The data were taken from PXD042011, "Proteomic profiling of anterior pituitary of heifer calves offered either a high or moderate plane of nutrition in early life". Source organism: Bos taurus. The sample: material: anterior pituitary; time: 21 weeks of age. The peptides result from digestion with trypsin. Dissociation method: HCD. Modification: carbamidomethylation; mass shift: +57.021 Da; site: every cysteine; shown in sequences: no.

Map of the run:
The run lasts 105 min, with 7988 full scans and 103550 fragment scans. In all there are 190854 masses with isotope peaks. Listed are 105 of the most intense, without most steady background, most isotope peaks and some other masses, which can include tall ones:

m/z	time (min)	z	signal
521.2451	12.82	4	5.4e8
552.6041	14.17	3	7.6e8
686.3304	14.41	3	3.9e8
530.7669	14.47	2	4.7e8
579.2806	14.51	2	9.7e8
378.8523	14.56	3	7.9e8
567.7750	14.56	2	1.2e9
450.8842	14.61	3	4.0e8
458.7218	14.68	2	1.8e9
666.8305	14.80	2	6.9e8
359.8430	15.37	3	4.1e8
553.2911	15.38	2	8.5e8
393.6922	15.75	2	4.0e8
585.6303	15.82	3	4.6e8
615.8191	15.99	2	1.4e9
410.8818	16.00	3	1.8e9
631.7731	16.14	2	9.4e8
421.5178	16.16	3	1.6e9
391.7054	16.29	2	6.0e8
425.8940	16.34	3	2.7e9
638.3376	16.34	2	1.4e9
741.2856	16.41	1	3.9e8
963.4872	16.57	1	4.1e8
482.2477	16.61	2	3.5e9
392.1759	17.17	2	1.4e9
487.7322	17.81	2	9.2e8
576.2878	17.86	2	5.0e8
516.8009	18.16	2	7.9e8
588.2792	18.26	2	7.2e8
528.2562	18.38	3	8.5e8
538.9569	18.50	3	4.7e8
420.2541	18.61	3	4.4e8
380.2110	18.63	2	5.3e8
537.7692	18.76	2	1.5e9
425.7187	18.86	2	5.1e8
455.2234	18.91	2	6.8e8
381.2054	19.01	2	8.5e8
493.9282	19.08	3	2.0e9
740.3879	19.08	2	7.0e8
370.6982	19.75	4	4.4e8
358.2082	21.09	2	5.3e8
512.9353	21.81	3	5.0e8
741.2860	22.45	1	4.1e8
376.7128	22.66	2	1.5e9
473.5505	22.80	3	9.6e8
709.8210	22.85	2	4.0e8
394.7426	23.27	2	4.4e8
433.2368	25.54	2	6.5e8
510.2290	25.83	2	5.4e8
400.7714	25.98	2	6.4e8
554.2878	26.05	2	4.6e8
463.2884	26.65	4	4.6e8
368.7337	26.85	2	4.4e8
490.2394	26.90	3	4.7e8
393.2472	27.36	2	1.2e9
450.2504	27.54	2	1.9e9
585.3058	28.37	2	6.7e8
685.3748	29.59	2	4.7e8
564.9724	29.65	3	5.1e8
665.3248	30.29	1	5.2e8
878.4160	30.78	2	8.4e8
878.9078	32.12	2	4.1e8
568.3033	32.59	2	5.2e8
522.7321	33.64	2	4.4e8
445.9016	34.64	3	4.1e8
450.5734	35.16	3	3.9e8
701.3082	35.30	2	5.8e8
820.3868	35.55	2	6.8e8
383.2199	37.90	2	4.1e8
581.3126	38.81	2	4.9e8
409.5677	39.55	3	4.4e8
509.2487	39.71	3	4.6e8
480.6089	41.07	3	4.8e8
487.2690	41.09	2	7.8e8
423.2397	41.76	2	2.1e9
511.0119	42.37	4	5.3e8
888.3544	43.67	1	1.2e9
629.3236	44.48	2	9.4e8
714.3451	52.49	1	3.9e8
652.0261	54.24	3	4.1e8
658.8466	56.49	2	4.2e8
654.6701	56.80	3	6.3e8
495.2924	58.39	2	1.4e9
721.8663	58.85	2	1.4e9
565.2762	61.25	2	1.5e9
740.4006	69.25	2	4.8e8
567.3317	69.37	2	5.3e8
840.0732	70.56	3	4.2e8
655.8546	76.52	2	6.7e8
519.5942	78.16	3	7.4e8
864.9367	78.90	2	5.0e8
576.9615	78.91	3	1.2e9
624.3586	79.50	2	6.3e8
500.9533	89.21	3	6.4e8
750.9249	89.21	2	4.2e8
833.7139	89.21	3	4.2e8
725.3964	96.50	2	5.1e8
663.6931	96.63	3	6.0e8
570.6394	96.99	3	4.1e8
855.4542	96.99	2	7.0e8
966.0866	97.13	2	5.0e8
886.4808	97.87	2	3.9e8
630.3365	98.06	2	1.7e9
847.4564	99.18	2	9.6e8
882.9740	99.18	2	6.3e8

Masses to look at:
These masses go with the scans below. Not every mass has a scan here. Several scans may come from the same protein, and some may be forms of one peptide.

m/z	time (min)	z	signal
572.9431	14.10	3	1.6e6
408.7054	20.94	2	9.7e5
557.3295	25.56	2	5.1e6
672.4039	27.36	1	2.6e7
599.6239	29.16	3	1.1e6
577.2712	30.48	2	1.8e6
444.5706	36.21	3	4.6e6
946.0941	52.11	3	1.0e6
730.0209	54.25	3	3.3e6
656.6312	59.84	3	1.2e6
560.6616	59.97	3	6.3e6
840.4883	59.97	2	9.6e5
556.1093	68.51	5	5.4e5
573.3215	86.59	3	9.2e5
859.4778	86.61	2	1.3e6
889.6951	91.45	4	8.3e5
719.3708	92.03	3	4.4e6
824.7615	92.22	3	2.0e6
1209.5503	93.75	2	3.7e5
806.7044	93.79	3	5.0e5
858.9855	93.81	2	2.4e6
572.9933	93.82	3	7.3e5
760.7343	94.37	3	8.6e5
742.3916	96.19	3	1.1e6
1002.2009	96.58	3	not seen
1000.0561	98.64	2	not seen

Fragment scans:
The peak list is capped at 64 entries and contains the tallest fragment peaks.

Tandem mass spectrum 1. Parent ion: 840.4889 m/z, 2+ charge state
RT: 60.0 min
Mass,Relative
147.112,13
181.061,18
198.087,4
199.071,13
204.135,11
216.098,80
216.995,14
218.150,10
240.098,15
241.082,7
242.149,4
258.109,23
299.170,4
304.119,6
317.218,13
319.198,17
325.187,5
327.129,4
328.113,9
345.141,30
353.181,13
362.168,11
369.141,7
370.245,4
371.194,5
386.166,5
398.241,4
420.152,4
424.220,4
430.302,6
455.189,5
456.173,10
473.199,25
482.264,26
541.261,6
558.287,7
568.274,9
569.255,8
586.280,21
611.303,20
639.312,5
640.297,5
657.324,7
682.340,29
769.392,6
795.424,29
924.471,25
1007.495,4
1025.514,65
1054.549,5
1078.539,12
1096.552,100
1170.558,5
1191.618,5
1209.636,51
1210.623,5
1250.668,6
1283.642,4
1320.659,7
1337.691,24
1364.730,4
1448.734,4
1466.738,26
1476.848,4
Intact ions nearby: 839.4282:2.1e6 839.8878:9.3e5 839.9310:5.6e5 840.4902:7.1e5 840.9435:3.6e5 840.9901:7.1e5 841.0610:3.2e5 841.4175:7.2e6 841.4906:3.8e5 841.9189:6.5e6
Peak annotations: y1 +K (147.112) | y2 +G (204.135) | y3 +L (317.218) | y4 +I (430.302) | b9 (1054.549) | b11 +PV (1250.668) | b13 +IL (1476.848)
Best hit: IEEIRLEGNPVILGK [fairly confident, 90%]
Protein: Mimecan (OGN, P19879)
Another precursor seems to contribute: LGGAVLSFSEATSSVQK, 2+, precursor 840.95. Ions: b4 (299.170) | b5 (398.241) | y11 (1170.558) | y12 (1283.642)

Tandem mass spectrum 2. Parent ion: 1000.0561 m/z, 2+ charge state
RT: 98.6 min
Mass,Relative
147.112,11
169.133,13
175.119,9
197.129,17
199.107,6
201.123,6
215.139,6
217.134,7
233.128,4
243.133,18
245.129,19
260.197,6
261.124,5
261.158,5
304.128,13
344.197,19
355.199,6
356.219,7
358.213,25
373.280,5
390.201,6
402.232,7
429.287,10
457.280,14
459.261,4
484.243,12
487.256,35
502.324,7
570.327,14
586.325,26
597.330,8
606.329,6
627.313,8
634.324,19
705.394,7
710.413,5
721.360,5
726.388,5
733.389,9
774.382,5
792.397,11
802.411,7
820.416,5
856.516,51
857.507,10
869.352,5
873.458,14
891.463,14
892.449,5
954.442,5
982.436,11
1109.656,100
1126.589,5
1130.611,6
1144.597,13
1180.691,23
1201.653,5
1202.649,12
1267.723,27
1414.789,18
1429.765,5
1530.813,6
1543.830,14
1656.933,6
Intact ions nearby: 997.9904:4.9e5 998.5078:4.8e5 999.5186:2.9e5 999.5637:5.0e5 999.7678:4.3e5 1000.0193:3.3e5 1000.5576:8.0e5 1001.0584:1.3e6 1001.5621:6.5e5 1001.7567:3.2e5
Peak annotations: y1 +R (175.119) | y10 (1130.611) | y11 +A (1201.653) | y13 +N[+0.9840]L (1429.765) | y14 +T (1530.813) | b2 +LE (243.133) | b3 +I (356.219) | a2 (215.139)
Best hit: LEILTN[+0.9840]LANEANISTLLR [leaning, 75%]; else none of these [doubtful, 25%]
Protein: AP-3 complex subunit beta-1 (AP3B1, Q32PG1), if the peptide is right

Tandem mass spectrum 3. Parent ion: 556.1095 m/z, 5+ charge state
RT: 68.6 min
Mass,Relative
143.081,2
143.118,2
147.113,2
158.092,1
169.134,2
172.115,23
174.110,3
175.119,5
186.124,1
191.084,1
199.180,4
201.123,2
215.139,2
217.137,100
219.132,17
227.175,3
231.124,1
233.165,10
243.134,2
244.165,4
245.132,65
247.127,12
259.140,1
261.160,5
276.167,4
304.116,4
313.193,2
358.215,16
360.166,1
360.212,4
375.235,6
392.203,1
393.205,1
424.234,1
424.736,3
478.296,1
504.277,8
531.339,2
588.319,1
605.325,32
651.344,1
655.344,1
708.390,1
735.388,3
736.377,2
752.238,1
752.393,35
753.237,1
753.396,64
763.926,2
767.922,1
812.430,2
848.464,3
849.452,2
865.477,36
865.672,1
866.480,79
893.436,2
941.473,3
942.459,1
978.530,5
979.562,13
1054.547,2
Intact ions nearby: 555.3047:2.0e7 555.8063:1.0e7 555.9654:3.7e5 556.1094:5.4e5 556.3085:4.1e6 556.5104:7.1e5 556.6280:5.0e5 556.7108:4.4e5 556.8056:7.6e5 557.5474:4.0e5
Peak annotations: y1 +K (147.113) | y13²⁺ (763.926) | b2 +IE (243.134) | b9 (1054.547) | b7-H2O (865.477) | a2 (215.139)
Best hit: IEEIRLEGNPVILGKHPNSFICLK [tentative, 60%]; else none of these [tentative, 40%]
Protein: Mimecan (OGN, P19879), if the peptide is right

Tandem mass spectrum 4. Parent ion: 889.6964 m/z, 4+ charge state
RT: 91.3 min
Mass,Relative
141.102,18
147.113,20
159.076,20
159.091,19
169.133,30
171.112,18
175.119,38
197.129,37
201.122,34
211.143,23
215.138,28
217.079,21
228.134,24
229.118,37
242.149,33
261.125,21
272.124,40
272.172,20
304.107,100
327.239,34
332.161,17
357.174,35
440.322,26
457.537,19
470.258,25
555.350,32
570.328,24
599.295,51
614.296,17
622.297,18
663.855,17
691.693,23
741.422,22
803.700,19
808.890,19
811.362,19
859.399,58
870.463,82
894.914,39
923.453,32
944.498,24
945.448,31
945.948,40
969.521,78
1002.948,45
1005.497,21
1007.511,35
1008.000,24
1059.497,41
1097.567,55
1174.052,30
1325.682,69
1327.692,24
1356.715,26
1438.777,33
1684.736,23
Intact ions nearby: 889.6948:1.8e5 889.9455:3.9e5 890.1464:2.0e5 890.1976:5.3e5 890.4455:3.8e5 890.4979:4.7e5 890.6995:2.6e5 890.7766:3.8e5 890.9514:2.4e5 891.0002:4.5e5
Peak annotations: y1 +R (175.119) | y4 +NYF (599.295) | y14²⁺ (859.399) | y15²⁺ +A (894.914) | y16²⁺ +T (945.448) | y17²⁺ +D (1002.948) | y18²⁺ +L (1059.497) | b3 +KVV (327.239) | b4 +L (440.322) | b5 +D (555.350) | b7 +GE (741.422) | b8 +E (870.463) | b9 +V (969.521) | b10 +Q (1097.567) | b12 +ID (1325.682) | b13 +I (1438.777) | b2-NH3 (211.143) | int LD-CO (201.122) | int DT (217.079) | int VQ (228.134) | int LD (229.118) | int QI (242.149) | int EVQ (357.174) | int EVQI (470.258) | y16²⁺ 13C (945.948)
Best hit: KVVLDGEEVQIDILDTAGQEDYAAIRDNYFR [confident, 99%]
Protein: small monomeric GTPase (RALB, F6PWS3)

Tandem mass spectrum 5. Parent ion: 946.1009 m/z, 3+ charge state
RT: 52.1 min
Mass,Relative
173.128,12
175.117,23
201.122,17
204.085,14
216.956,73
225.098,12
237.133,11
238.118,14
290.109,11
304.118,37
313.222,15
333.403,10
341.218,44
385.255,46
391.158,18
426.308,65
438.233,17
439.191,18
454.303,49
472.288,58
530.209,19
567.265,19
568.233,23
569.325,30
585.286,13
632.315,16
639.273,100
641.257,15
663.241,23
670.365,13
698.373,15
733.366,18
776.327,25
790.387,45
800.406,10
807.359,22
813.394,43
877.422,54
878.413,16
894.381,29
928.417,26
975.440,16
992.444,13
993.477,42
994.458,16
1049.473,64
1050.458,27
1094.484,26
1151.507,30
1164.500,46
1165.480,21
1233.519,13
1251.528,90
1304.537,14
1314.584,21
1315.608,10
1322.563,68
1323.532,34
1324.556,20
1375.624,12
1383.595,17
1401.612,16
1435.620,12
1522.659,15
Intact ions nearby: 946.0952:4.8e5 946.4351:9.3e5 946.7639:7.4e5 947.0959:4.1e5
Peak annotations: y1 +R (175.117) | y3 +PL (385.255) | y4 +S (472.288) | y5 +C (632.315) | y6 +T (733.366) | y7 +G (790.387) | y8 +S (877.422) | y9 +D (992.444) | y10 +G (1049.473) | y11 +D (1164.500) | y12 +S (1251.528) | y13 +A (1322.563) | y14 +L (1435.620) | y15 +S (1522.659) | b2 +HS (225.098) | b4 +DV (439.191) | b5 +E (568.233) | b6 +A (639.273) | b8 +PA (807.359) | b9 +S (894.381) | b10 +V (993.477) | b13 +TGY (1314.584) | b14 +S (1401.612) | y12-H2O (1233.519) | y13-H2O (1304.537) | b10-H2O (975.440) | b12-H2O²⁺ (567.265) | b14-H2O (1383.595) | int VT-CO (173.128) | int VT (201.122)
Best hit: HSDVEAPASVTGYSLASDGDSGTCSPLR [fairly confident, 90%]
Protein: Alpha-adducin (ADD1, A0A3Q1N7L7)

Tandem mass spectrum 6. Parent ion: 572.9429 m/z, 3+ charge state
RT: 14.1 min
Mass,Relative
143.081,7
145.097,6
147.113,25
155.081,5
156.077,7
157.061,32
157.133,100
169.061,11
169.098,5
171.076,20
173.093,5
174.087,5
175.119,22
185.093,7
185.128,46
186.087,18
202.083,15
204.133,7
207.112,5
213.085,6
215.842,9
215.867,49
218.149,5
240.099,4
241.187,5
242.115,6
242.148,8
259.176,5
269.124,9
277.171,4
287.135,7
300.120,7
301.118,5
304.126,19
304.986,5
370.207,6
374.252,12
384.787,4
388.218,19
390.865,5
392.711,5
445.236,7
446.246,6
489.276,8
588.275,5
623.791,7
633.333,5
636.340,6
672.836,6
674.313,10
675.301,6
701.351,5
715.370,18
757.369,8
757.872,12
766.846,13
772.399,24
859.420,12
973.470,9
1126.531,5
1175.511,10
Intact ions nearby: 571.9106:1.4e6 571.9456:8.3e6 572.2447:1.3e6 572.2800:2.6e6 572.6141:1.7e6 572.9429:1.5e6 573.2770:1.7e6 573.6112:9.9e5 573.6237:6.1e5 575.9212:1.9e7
Peak annotations: y1 +R (175.119) | y3 +AK (374.252) | y4 +D (489.276) | y6 +PE (715.370) | y7 +G (772.399) | y8 +S (859.420) | y9 +N (973.470) | y11 +SD (1175.511) | y11²⁺ (588.275) | y12²⁺ +A (623.791) | y13²⁺ +T (674.313) | y15²⁺ +GQ (766.846) | b2 +AL (185.128) | b3 +G (242.148) | b4 +Q (370.207) | a2 (157.133) | int TA-CO (145.097) | int GP (155.081) | int TA (173.093) | int NS-CO (174.087) | int GQ (186.087) | int NS (202.083) | int SGP (242.115) | int GQT-H2O (269.124) | int GQT (287.135)
Best hit: ALGQTASDNSGPEDAKR [confident, 99%]
Protein: Uncharacterized protein (LOC515570, F1MF76)

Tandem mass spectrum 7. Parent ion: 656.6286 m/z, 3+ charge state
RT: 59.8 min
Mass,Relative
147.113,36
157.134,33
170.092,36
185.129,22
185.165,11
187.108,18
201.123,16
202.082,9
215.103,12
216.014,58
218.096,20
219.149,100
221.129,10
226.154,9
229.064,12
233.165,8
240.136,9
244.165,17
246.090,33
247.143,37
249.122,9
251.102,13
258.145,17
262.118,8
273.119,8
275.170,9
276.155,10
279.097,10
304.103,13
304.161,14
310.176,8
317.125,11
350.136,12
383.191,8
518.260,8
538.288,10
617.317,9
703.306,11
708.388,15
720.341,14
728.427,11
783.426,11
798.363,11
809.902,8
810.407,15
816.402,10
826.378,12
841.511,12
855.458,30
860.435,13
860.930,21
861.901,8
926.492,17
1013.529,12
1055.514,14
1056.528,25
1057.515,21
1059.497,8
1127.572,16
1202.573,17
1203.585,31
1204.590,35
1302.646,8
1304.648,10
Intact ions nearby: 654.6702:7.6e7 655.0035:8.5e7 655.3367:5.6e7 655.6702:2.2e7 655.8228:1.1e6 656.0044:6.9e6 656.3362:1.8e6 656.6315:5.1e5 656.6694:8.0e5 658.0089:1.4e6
Peak annotations: y1 +K (147.113) | y2 +Q (275.170) | y11²⁺ (720.341) | y13²⁺ +PD (826.378) | y14²⁺ +A (861.901) | b2 +NM (246.090) | b3 +A (317.125) | y2-NH3 (258.145) | b2-NH3 (229.064) | a2 (218.096)
Best hit: NMAPDLRQDFNMMEQK [leaning, 65%]; else none of these [doubtful, 35%]
Protein: Alpha-adducin (ADD1, A0A3Q1N7L7), if the peptide is right

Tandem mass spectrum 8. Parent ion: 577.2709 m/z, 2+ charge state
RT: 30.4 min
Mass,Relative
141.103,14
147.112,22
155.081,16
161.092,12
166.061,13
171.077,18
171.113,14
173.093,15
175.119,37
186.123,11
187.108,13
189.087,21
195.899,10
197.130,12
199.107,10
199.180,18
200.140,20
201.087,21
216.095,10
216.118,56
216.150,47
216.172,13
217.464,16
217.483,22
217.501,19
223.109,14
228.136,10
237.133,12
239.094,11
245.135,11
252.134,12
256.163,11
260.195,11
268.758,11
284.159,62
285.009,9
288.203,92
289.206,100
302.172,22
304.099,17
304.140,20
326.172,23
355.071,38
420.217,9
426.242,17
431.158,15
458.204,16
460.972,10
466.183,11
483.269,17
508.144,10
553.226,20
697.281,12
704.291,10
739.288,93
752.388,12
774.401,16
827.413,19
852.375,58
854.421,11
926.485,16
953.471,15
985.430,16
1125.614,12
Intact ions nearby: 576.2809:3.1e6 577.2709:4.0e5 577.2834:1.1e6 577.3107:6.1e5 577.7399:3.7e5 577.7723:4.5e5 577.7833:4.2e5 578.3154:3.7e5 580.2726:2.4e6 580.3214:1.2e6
Peak annotations: y1 +R (175.119) | y3 +MC (466.183) | y4 +S (553.226) | y6 +GE (739.288) | y7 +I (852.375) | b2 +ST (189.087) | b3 +I (302.172) | b2-H2O (171.077) | b3-H2O (284.159) | a2 (161.092)
Best hit: STIIGESMCR [confident, 99%]
Protein: Arginine--tRNA ligase, cytoplasmic (RARS1, A7YW98)

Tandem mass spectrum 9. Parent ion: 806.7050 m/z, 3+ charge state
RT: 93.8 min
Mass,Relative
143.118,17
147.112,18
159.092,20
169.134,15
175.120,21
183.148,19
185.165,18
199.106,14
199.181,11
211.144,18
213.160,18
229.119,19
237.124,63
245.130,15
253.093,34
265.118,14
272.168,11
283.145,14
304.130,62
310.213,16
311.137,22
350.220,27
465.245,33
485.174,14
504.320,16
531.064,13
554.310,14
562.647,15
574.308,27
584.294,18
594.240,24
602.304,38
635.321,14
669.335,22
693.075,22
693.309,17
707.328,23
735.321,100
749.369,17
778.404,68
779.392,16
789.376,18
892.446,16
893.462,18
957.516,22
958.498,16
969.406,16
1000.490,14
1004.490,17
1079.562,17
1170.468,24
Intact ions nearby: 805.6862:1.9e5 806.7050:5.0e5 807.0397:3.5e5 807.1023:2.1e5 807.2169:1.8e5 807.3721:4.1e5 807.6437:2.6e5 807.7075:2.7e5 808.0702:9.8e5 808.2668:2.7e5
Peak annotations: y1 +K (147.112) | y5²⁺ (304.130) | y8 +FNT (969.406) | y10 +NS (1170.468) | b2 +TY (265.118) | b9 (1004.490) | a2 (237.124)
Best hit: TYDTDVPLVLMNSFNTDEDTK [fairly confident, 90%]
Protein: UTP--glucose-1-phosphate uridylyltransferase (UGP2, Q07130)

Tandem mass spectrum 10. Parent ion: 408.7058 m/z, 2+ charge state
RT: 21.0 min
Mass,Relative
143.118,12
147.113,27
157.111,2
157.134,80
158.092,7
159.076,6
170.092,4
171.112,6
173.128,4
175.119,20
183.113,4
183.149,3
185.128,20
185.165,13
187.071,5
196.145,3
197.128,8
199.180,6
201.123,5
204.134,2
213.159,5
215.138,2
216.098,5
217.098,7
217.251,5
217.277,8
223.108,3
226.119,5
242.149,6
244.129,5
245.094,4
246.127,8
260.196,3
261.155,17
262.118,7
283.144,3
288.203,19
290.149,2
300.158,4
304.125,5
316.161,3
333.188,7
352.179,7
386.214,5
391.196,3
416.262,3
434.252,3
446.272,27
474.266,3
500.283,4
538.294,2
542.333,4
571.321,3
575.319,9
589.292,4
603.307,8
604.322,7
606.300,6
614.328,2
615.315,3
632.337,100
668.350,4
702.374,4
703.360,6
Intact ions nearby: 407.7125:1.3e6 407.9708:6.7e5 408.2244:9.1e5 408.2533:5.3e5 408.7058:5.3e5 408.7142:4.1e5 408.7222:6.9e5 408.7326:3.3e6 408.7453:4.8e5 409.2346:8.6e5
Peak annotations: y1 +R (175.119) | y2 +L (288.203) | y4 +PD (500.283) | y5 +A (571.321) | y1-NH3 (158.092)
Best hit: NMAPDLR [fairly confident, 90%]
Protein: Alpha-adducin (ADD1, A0A3Q1N7L7)
Another precursor seems to contribute: ALGELSAR, 2+, precursor 408.73. Ions: b2 (185.128) | b3 (242.149) | y3 (333.188) | y4 (446.272) | y5 (575.319) | y6 (632.337)

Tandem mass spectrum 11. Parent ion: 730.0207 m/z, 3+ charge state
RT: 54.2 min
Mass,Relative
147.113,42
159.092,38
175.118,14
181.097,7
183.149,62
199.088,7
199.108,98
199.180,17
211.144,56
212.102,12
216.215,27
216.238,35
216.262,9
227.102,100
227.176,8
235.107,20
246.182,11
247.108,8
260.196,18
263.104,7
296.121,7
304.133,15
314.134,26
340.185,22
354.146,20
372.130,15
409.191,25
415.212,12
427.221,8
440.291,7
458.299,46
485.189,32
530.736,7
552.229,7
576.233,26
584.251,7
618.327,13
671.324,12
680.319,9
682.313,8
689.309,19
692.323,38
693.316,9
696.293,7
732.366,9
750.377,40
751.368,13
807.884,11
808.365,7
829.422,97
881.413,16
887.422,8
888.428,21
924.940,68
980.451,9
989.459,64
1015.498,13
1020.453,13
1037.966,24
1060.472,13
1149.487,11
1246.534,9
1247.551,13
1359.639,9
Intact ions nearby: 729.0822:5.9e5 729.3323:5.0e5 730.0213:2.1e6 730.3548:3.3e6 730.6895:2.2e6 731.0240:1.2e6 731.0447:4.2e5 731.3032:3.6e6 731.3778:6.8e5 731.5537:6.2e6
Peak annotations: y1 +K (147.113) | y2 +I (260.196) | y4 +PT (458.299) | y5 +C (618.327) | y6 +N (732.366) | y7 +P (829.422) | y7²⁺ (415.212) | y8 +W (1015.498) | y12²⁺ (750.377) | y13²⁺ +D (807.884) | y14²⁺ +F (881.413) | y15²⁺ +S (924.940) | y16²⁺ +E (989.459) | y17²⁺ +P (1037.966) | y17³⁺ (692.323) | b2 +LP (211.144) | b3 +E (340.185) | b4 +S (427.221) | b6 +FD (689.309) | b11 (1359.639) | b11²⁺ (680.319) | y4-H2O (440.291) | y16-H2O²⁺ (980.451) | b11-H2O²⁺ (671.324) | a2 (183.149) | int PT-H2O (181.097) | int PT (199.108) | int PN (212.102) | int PE (227.102) | int SF (235.107) | int FD (263.104) | int PES-H2O (296.121) | int PES (314.134) | int PNC (372.130) | int PESFD (576.233) | Imm-W (159.092)
Best hit: LPESFDAREQWPNCPTIK [confident, 99%]
Protein: Cathepsin B (CTSB, P07688)

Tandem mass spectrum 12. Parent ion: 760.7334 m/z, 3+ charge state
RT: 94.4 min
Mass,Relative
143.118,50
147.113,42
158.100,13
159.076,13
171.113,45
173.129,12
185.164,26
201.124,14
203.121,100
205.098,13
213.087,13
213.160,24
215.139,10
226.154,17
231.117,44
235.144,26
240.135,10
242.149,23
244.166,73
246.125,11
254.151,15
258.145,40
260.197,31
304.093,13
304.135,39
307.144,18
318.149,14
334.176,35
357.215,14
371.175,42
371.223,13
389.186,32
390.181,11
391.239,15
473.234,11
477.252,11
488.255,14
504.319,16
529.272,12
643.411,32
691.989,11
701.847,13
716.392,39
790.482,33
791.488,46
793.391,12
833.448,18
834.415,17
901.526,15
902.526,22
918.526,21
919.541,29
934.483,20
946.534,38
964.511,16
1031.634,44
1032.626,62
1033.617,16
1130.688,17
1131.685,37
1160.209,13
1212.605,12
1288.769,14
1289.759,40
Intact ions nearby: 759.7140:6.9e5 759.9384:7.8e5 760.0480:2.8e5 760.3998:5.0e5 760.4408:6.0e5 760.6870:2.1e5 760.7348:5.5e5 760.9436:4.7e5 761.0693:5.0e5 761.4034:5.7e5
Peak annotations: y1 +K (147.113) | y2 +P (244.166) | y4 +LF (504.319) | y6 +PD (716.392) | y8 +TF (964.511) | b2 +VA (171.113) | b3 +Y (334.176) | y2-H2O (226.154) | a2 (143.118)
Best hit: VAYVQLAHGQTFTFPDLFPK via the M+1 peak [fairly confident, 90%]
Protein: Large ribosomal subunit protein uL23m (MRPL23, A0AAA9TWF5)

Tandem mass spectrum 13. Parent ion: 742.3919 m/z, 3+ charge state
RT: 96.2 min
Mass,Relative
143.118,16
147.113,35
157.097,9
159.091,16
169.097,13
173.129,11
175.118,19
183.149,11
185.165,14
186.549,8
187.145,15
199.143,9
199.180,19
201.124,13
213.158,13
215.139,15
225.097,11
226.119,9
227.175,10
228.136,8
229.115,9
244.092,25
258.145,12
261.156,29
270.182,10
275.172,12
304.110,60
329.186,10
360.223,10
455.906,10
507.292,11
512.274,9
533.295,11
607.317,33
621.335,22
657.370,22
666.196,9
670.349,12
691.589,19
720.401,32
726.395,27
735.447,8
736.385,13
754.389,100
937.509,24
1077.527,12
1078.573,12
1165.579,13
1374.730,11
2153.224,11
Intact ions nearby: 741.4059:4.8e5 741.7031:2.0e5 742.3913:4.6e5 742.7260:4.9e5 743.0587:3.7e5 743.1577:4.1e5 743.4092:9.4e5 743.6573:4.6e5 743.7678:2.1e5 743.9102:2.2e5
Peak annotations: y1 +K (147.113) | y2 +N (261.156) | y3 +V (360.223) | y4 +F (507.292) | y5 +N (621.335) | y6 +V (720.401) | y12 (1374.730) | y13²⁺ +P (736.385) | b5 (607.317) | b6 +F (754.389) | a6 (726.395)
Best hit: RSSLYFPPLSDELVNFVNK [confident, 99%]
Protein: Cathepsin B (CTSB, P07688)

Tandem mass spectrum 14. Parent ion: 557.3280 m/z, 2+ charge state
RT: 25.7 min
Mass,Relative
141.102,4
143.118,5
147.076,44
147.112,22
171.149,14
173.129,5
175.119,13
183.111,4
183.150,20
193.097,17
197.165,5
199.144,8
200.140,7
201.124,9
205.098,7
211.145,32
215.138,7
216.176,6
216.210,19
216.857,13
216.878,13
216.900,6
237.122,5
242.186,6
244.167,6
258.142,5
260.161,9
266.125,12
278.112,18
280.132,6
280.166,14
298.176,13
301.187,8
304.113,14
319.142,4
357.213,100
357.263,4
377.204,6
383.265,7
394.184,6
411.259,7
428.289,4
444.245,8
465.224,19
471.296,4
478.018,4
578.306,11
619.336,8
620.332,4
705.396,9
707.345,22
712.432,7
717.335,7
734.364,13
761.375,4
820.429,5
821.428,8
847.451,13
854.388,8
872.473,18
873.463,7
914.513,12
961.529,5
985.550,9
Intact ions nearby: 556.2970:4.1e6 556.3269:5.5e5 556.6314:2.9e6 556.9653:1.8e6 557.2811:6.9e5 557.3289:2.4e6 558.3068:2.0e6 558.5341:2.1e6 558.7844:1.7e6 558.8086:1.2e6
Peak annotations: y1 +K (147.112) | y2 +P (244.167) | y3 +G (301.187) | y5 +LG (471.296) | y8 +GAI (712.432) | y9 +C (872.473) | y10 +L (985.550) | b2 +KL (242.186)
Best hit: KLCGAILGGPK [fairly confident, 90%]
Protein: Cathepsin B (CTSB, P07688)
Another precursor seems to contribute: HQQALEILDNKTEK, 3+, precursor 556.30. Ions: b2 (266.125) | y3 (377.204) | b3 (394.184) | b4 (465.224) | b5 (578.306) | b6 (707.345) | y6 (734.364) | b7 (820.429) | y7 (847.451)

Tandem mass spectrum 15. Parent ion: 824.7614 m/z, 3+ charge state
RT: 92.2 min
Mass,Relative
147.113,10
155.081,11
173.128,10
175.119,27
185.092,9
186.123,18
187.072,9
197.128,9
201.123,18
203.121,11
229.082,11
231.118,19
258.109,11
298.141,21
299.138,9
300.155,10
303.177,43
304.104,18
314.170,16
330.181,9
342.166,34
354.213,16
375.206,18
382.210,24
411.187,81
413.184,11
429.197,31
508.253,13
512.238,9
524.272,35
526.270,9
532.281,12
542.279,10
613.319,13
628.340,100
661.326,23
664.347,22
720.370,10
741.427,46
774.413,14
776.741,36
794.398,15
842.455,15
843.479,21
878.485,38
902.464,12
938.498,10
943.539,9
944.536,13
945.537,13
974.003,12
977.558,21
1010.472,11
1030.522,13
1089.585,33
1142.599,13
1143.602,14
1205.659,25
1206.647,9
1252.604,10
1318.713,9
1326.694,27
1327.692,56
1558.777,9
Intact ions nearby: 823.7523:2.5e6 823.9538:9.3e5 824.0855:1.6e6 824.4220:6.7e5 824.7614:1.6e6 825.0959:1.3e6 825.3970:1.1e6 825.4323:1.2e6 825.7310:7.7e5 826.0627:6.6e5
Peak annotations: y1 +R (175.119) | y3 +GA (303.177) | y6 +PLD (628.340) | y7 +L (741.427) | y8 +H (878.485) | y9 +V (977.558) | y11 +EV (1205.659) | y17²⁺ (938.498) | y18²⁺ +A (974.003) | y23³⁺ (776.741) | b4 (299.138) | b6 +GG (413.184) | b7 +L (526.270) | b7-H2O (508.253) | int GEL (300.155) | int LAE (314.170) | int PGGGL (382.210) | int EGEL (429.197)
Best hit: GSPGGGLAEEGELIEVVHLPLDGAR [fairly confident, 90%]
Protein: Uridine diphosphate glucose pyrophosphatase NUDT14 (NUDT14, Q05B60)

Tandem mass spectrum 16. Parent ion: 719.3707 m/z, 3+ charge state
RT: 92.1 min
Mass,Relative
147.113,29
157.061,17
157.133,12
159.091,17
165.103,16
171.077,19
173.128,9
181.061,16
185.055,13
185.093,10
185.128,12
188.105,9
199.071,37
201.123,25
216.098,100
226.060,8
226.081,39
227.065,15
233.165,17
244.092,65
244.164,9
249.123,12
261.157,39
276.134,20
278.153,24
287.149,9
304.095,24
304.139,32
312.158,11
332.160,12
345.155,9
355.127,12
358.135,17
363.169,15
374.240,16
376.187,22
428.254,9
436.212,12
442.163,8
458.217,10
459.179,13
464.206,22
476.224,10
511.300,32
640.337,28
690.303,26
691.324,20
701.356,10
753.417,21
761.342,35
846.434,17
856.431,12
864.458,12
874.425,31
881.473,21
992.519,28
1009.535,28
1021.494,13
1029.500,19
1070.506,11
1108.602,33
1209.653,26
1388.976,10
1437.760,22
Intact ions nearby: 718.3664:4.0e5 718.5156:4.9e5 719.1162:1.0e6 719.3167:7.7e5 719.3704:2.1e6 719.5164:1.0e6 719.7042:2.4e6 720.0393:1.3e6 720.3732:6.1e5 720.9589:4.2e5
Peak annotations: y1 +K (147.113) | y2 +N (261.157) | y3 +L (374.240) | y4 +H (511.300) | y5 +E (640.337) | y6 +I (753.417) | y7 +Q (881.473) | y8 +Q (1009.535) | y9 +V (1108.602) | y10 +T (1209.653) | y12 +DL (1437.760) | b2 +NE (244.092) | b3 +N (358.135) | b4 +T (459.179) | y5-NH3²⁺ (312.158) | y7-NH3 (864.458) | y8-NH3 (992.519) | b2-H2O (226.081) | b2-NH3 (227.065) | b4-NH3 (442.163) | a2 (216.098) | int TV-CO (173.128) | int TV (201.123) | int TF (249.123) | int FLD (376.187)
Best hit: NENTFLDLTVQQIEHLNK [confident, 99%]
Protein: UTP--glucose-1-phosphate uridylyltransferase (UGP2, Q07130)

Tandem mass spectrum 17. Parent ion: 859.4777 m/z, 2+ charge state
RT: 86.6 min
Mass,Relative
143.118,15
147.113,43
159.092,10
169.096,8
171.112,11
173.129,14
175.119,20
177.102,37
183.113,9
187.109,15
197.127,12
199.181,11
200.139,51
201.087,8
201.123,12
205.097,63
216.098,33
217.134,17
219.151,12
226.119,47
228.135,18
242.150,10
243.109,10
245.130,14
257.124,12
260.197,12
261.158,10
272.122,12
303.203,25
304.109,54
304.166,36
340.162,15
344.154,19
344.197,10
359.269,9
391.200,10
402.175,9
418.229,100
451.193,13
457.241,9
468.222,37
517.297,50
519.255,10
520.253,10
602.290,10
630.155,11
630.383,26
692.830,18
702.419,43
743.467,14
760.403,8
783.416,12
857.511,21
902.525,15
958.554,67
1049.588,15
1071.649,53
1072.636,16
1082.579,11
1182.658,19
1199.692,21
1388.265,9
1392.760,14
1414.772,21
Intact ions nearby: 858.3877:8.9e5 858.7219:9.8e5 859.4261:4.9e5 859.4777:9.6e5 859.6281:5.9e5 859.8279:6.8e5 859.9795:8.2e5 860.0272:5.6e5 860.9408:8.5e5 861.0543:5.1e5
Peak annotations: y1 +K (147.113) | y3 +GV (303.203) | y4 +N[+0.9840] (418.229) | y5 +V (517.297) | y6 +L (630.383) | y7 +L (743.467) | y8 +N (857.511) | y9 +T (958.554) | y10 +L (1071.649) | y11 +Q (1199.692) | b2 +GF (205.097) | b3 +V (304.166) | b4 +S (391.200) | b5 +Q (519.255) | b7 +QL (760.403) | y11-NH3 (1182.658) | a2 (177.102) | int VS-H2O (169.096) | int VS (187.109) | int NL-CO (200.139) | int SQ (216.098) | int NL (228.135) | int QL (242.150) | int QQ (257.124) | int VN[+0.9840]G (272.122) | int SQQ (344.154) | int SQQL (457.241)
Best hit: GFVSQQLTNLLVN[+0.9840]GVK [confident, 99%]
Protein: Arginine--tRNA ligase, cytoplasmic (RARS1, A7YW98)

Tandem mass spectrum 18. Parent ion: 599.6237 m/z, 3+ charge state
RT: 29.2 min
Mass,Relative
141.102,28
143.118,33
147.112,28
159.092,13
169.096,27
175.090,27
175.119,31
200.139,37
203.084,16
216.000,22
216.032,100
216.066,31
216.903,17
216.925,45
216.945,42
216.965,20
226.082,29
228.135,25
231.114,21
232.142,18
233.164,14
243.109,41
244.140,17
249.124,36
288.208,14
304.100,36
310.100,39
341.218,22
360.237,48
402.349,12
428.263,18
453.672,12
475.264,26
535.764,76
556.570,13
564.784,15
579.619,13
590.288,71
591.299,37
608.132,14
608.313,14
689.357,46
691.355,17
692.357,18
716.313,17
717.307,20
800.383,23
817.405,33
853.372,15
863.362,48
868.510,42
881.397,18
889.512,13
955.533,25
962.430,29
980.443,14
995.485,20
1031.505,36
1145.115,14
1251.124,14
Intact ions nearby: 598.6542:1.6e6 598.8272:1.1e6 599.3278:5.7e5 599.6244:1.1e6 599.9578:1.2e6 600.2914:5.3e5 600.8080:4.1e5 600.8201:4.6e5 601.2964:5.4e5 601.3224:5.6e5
Peak annotations: y1 +K (147.112) | y3 +GR (360.237) | y4 +D (475.264) | y5 +D (590.288) | y6 +V (689.357) | y7 +Q (817.405) | b8 (980.443) | y7-NH3 (800.383) | b7-H2O (863.362) | b8-H2O (962.430) | a2 (249.124)
Best hit: EFEDRGFVQVDDGRK [fairly confident, 90%]
Protein: Arginine--tRNA ligase, cytoplasmic (RARS1, A7YW98)

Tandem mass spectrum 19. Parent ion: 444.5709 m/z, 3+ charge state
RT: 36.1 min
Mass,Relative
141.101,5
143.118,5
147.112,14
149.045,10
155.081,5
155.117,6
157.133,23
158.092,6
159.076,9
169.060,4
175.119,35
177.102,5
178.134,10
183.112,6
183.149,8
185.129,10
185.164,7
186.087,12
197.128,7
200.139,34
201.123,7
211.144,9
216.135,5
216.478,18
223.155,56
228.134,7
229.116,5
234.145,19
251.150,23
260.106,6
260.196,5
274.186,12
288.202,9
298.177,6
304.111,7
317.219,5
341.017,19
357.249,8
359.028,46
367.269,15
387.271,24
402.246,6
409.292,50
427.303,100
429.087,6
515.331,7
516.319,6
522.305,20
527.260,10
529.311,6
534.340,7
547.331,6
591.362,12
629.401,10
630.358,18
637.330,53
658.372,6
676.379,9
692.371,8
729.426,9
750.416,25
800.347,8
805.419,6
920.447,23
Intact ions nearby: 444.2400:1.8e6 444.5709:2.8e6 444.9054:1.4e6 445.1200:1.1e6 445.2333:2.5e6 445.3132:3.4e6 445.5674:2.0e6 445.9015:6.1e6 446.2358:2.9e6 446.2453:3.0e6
Peak annotations: y1 +K (147.112) | y4 +MLR (547.331) | y5 +E (676.379) | y6 +E (805.419) | y7 +D (920.447) | b2 +LA (185.129) | y3-NH3²⁺ (200.139) | y5-H2O (658.372) | a2 (157.133)
Best hit: LANIDEEMLRK [fairly confident, 90%]
Protein: Arginine--tRNA ligase, cytoplasmic (RARS1, A7YW98)
Another precursor seems to contribute: NIRDDEGFIVR, 3+, precursor 445.23. Ions: y1 (175.119) | b2 (228.134) | y2 (274.186) | y3 (387.271) | y4 (534.340) | y5 (591.362) | b7 (800.347)

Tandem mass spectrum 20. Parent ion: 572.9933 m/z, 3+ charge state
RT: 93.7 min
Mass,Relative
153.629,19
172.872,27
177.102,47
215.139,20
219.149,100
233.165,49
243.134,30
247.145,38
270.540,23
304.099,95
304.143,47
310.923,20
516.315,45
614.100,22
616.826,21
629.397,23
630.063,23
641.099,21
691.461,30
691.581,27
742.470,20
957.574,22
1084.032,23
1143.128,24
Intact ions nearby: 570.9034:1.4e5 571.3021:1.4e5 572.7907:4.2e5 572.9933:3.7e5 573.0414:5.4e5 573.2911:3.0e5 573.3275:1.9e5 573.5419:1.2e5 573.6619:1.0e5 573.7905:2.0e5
Against scan 17, the neutral mass is about 0.98 Da lighter. Moved by the same mass: scan 17's y5 to 516.315, y6 to 629.397, y7 to 742.470, y9 to 957.574.
Peak annotations: y5 (516.315) | y6 +L (629.397) | y7 +L (742.470) | y9 +TN (957.574) | a2 (177.102)
Best hit: GFVSQQLTNLLVNGVK [fairly confident, 90%]
Protein: Arginine--tRNA ligase, cytoplasmic (RARS1, A7YW98)

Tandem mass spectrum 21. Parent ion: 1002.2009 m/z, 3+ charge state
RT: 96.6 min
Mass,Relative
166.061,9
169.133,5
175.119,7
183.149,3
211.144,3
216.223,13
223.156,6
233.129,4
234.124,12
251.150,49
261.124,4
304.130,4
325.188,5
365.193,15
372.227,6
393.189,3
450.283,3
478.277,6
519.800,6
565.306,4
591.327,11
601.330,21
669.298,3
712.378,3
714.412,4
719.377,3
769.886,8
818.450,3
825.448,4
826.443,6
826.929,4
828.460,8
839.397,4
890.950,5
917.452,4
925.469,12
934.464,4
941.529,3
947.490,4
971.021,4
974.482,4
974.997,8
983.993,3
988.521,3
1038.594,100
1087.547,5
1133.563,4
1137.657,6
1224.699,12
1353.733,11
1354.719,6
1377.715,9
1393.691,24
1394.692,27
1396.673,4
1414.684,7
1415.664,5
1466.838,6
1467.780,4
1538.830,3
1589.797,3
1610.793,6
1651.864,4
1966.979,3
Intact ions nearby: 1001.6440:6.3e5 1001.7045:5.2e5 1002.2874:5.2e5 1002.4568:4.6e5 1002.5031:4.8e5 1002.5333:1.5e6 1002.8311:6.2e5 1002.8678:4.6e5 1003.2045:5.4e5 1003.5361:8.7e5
Peak annotations: y1 +R (175.119) | y5 (601.330) | y6 +L (714.412) | y7 +N (828.460) | y8 +L (941.529) | y9 +P (1038.594) | y9²⁺ (519.800) | y10 +V (1137.657) | y11 +S (1224.699) | y12 +E (1353.733) | y13 +L (1466.838) | y24²⁺ (1377.715) | b2 +LH (251.150) | b3 +N (365.193) | b4 +L (478.277) | b5 +S (565.306) | b6 +F (712.378) | b7 +L (825.448) | b8 +Y (988.521) | b13²⁺ (769.886) | b14 +L (1651.864) | b14²⁺ (826.443) | b15²⁺ +E (890.950) | b16²⁺ +S (934.464) | b17 +V (1966.979) | b17²⁺ (983.993) | b16-H2O²⁺ (925.469) | b17-H2O²⁺ (974.997) | a2 (223.156) | a4 (450.283) | int PL-CO (183.149) | int PL (211.144) | int PLN (325.188)
Best hit: LHNLSFLYLDHNALESVPLNLPESLR [confident, 99%]
Protein: Mimecan (OGN, P19879)

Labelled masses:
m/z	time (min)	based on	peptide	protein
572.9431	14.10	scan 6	ALGQTASDNSGPEDAKR	Uncharacterized protein (F1MF76)
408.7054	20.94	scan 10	NMAPDLR	ADD1
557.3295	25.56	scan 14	KLCGAILGGPK	CTSB
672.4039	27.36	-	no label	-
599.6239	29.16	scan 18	EFEDRGFVQVDDGRK	RARS1
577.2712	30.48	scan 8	STIIGESMCR	RARS1
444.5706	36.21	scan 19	LANIDEEMLRK	RARS1
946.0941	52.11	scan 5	HSDVEAPASVTGYSLASDGDSGTCSPLR	ADD1
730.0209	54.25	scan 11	LPESFDAREQWPNCPTIK	CTSB
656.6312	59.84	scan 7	NMAPDLRQDFNMMEQK (uncertain)	ADD1, if the peptide is right
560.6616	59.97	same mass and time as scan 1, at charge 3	IEEIRLEGNPVILGK	OGN
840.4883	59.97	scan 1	IEEIRLEGNPVILGK	OGN
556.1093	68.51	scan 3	IEEIRLEGNPVILGKHPNSFICLK (uncertain)	OGN, if the peptide is right
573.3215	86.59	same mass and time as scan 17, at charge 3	GFVSQQLTNLLVN[+0.9840]GVK	RARS1
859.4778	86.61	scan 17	GFVSQQLTNLLVN[+0.9840]GVK	RARS1
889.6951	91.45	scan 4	KVVLDGEEVQIDILDTAGQEDYAAIRDNYFR	RALB
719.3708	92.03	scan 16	NENTFLDLTVQQIEHLNK	UGP2
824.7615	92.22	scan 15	GSPGGGLAEEGELIEVVHLPLDGAR	NUDT14
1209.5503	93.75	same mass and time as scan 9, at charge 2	TYDTDVPLVLMNSFNTDEDTK	UGP2
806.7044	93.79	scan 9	TYDTDVPLVLMNSFNTDEDTK	UGP2
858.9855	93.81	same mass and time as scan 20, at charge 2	GFVSQQLTNLLVNGVK	RARS1
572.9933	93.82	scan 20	GFVSQQLTNLLVNGVK	RARS1
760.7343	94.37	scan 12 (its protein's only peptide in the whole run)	VAYVQLAHGQTFTFPDLFPK via the M+1 peak	MRPL23 (rests on one peptide)
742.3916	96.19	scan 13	RSSLYFPPLSDELVNFVNK	CTSB
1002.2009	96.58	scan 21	LHNLSFLYLDHNALESVPLNLPESLR	OGN
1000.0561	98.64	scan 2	LEILTN[+0.9840]LANEANISTLLR (uncertain)	AP3B1, if the peptide is right

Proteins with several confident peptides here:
- Scans 1 and 21: 2 peptides of Mimecan (OGN, P19879). These scans cover residues 213-238 and 268-282 of its 299 residues. Scan 3 may belong here too.
- Scans 5 and 10: 2 peptides of Alpha-adducin (ADD1, A0A3Q1N7L7). These scans cover residues 40-46 and 407-434 of its 769 residues. Scan 7 may belong here too.
- Scans 8, 17, 18, 19 and 20: 4 peptides of Arginine--tRNA ligase, cytoplasmic (RARS1, A7YW98). These scans cover residues 169-184, 214-223, 348-362 and 547-557 of its 660 residues.
- Scans 9 and 16: 2 peptides of UTP--glucose-1-phosphate uridylyltransferase (UGP2, Q07130). These scans cover residues 134-172 of its 508 residues.
- Scans 11, 13 and 14: 3 peptides of Cathepsin B (CTSB, P07688). These scans cover residues 18-36, 57-67 and 80-97 of its 335 residues.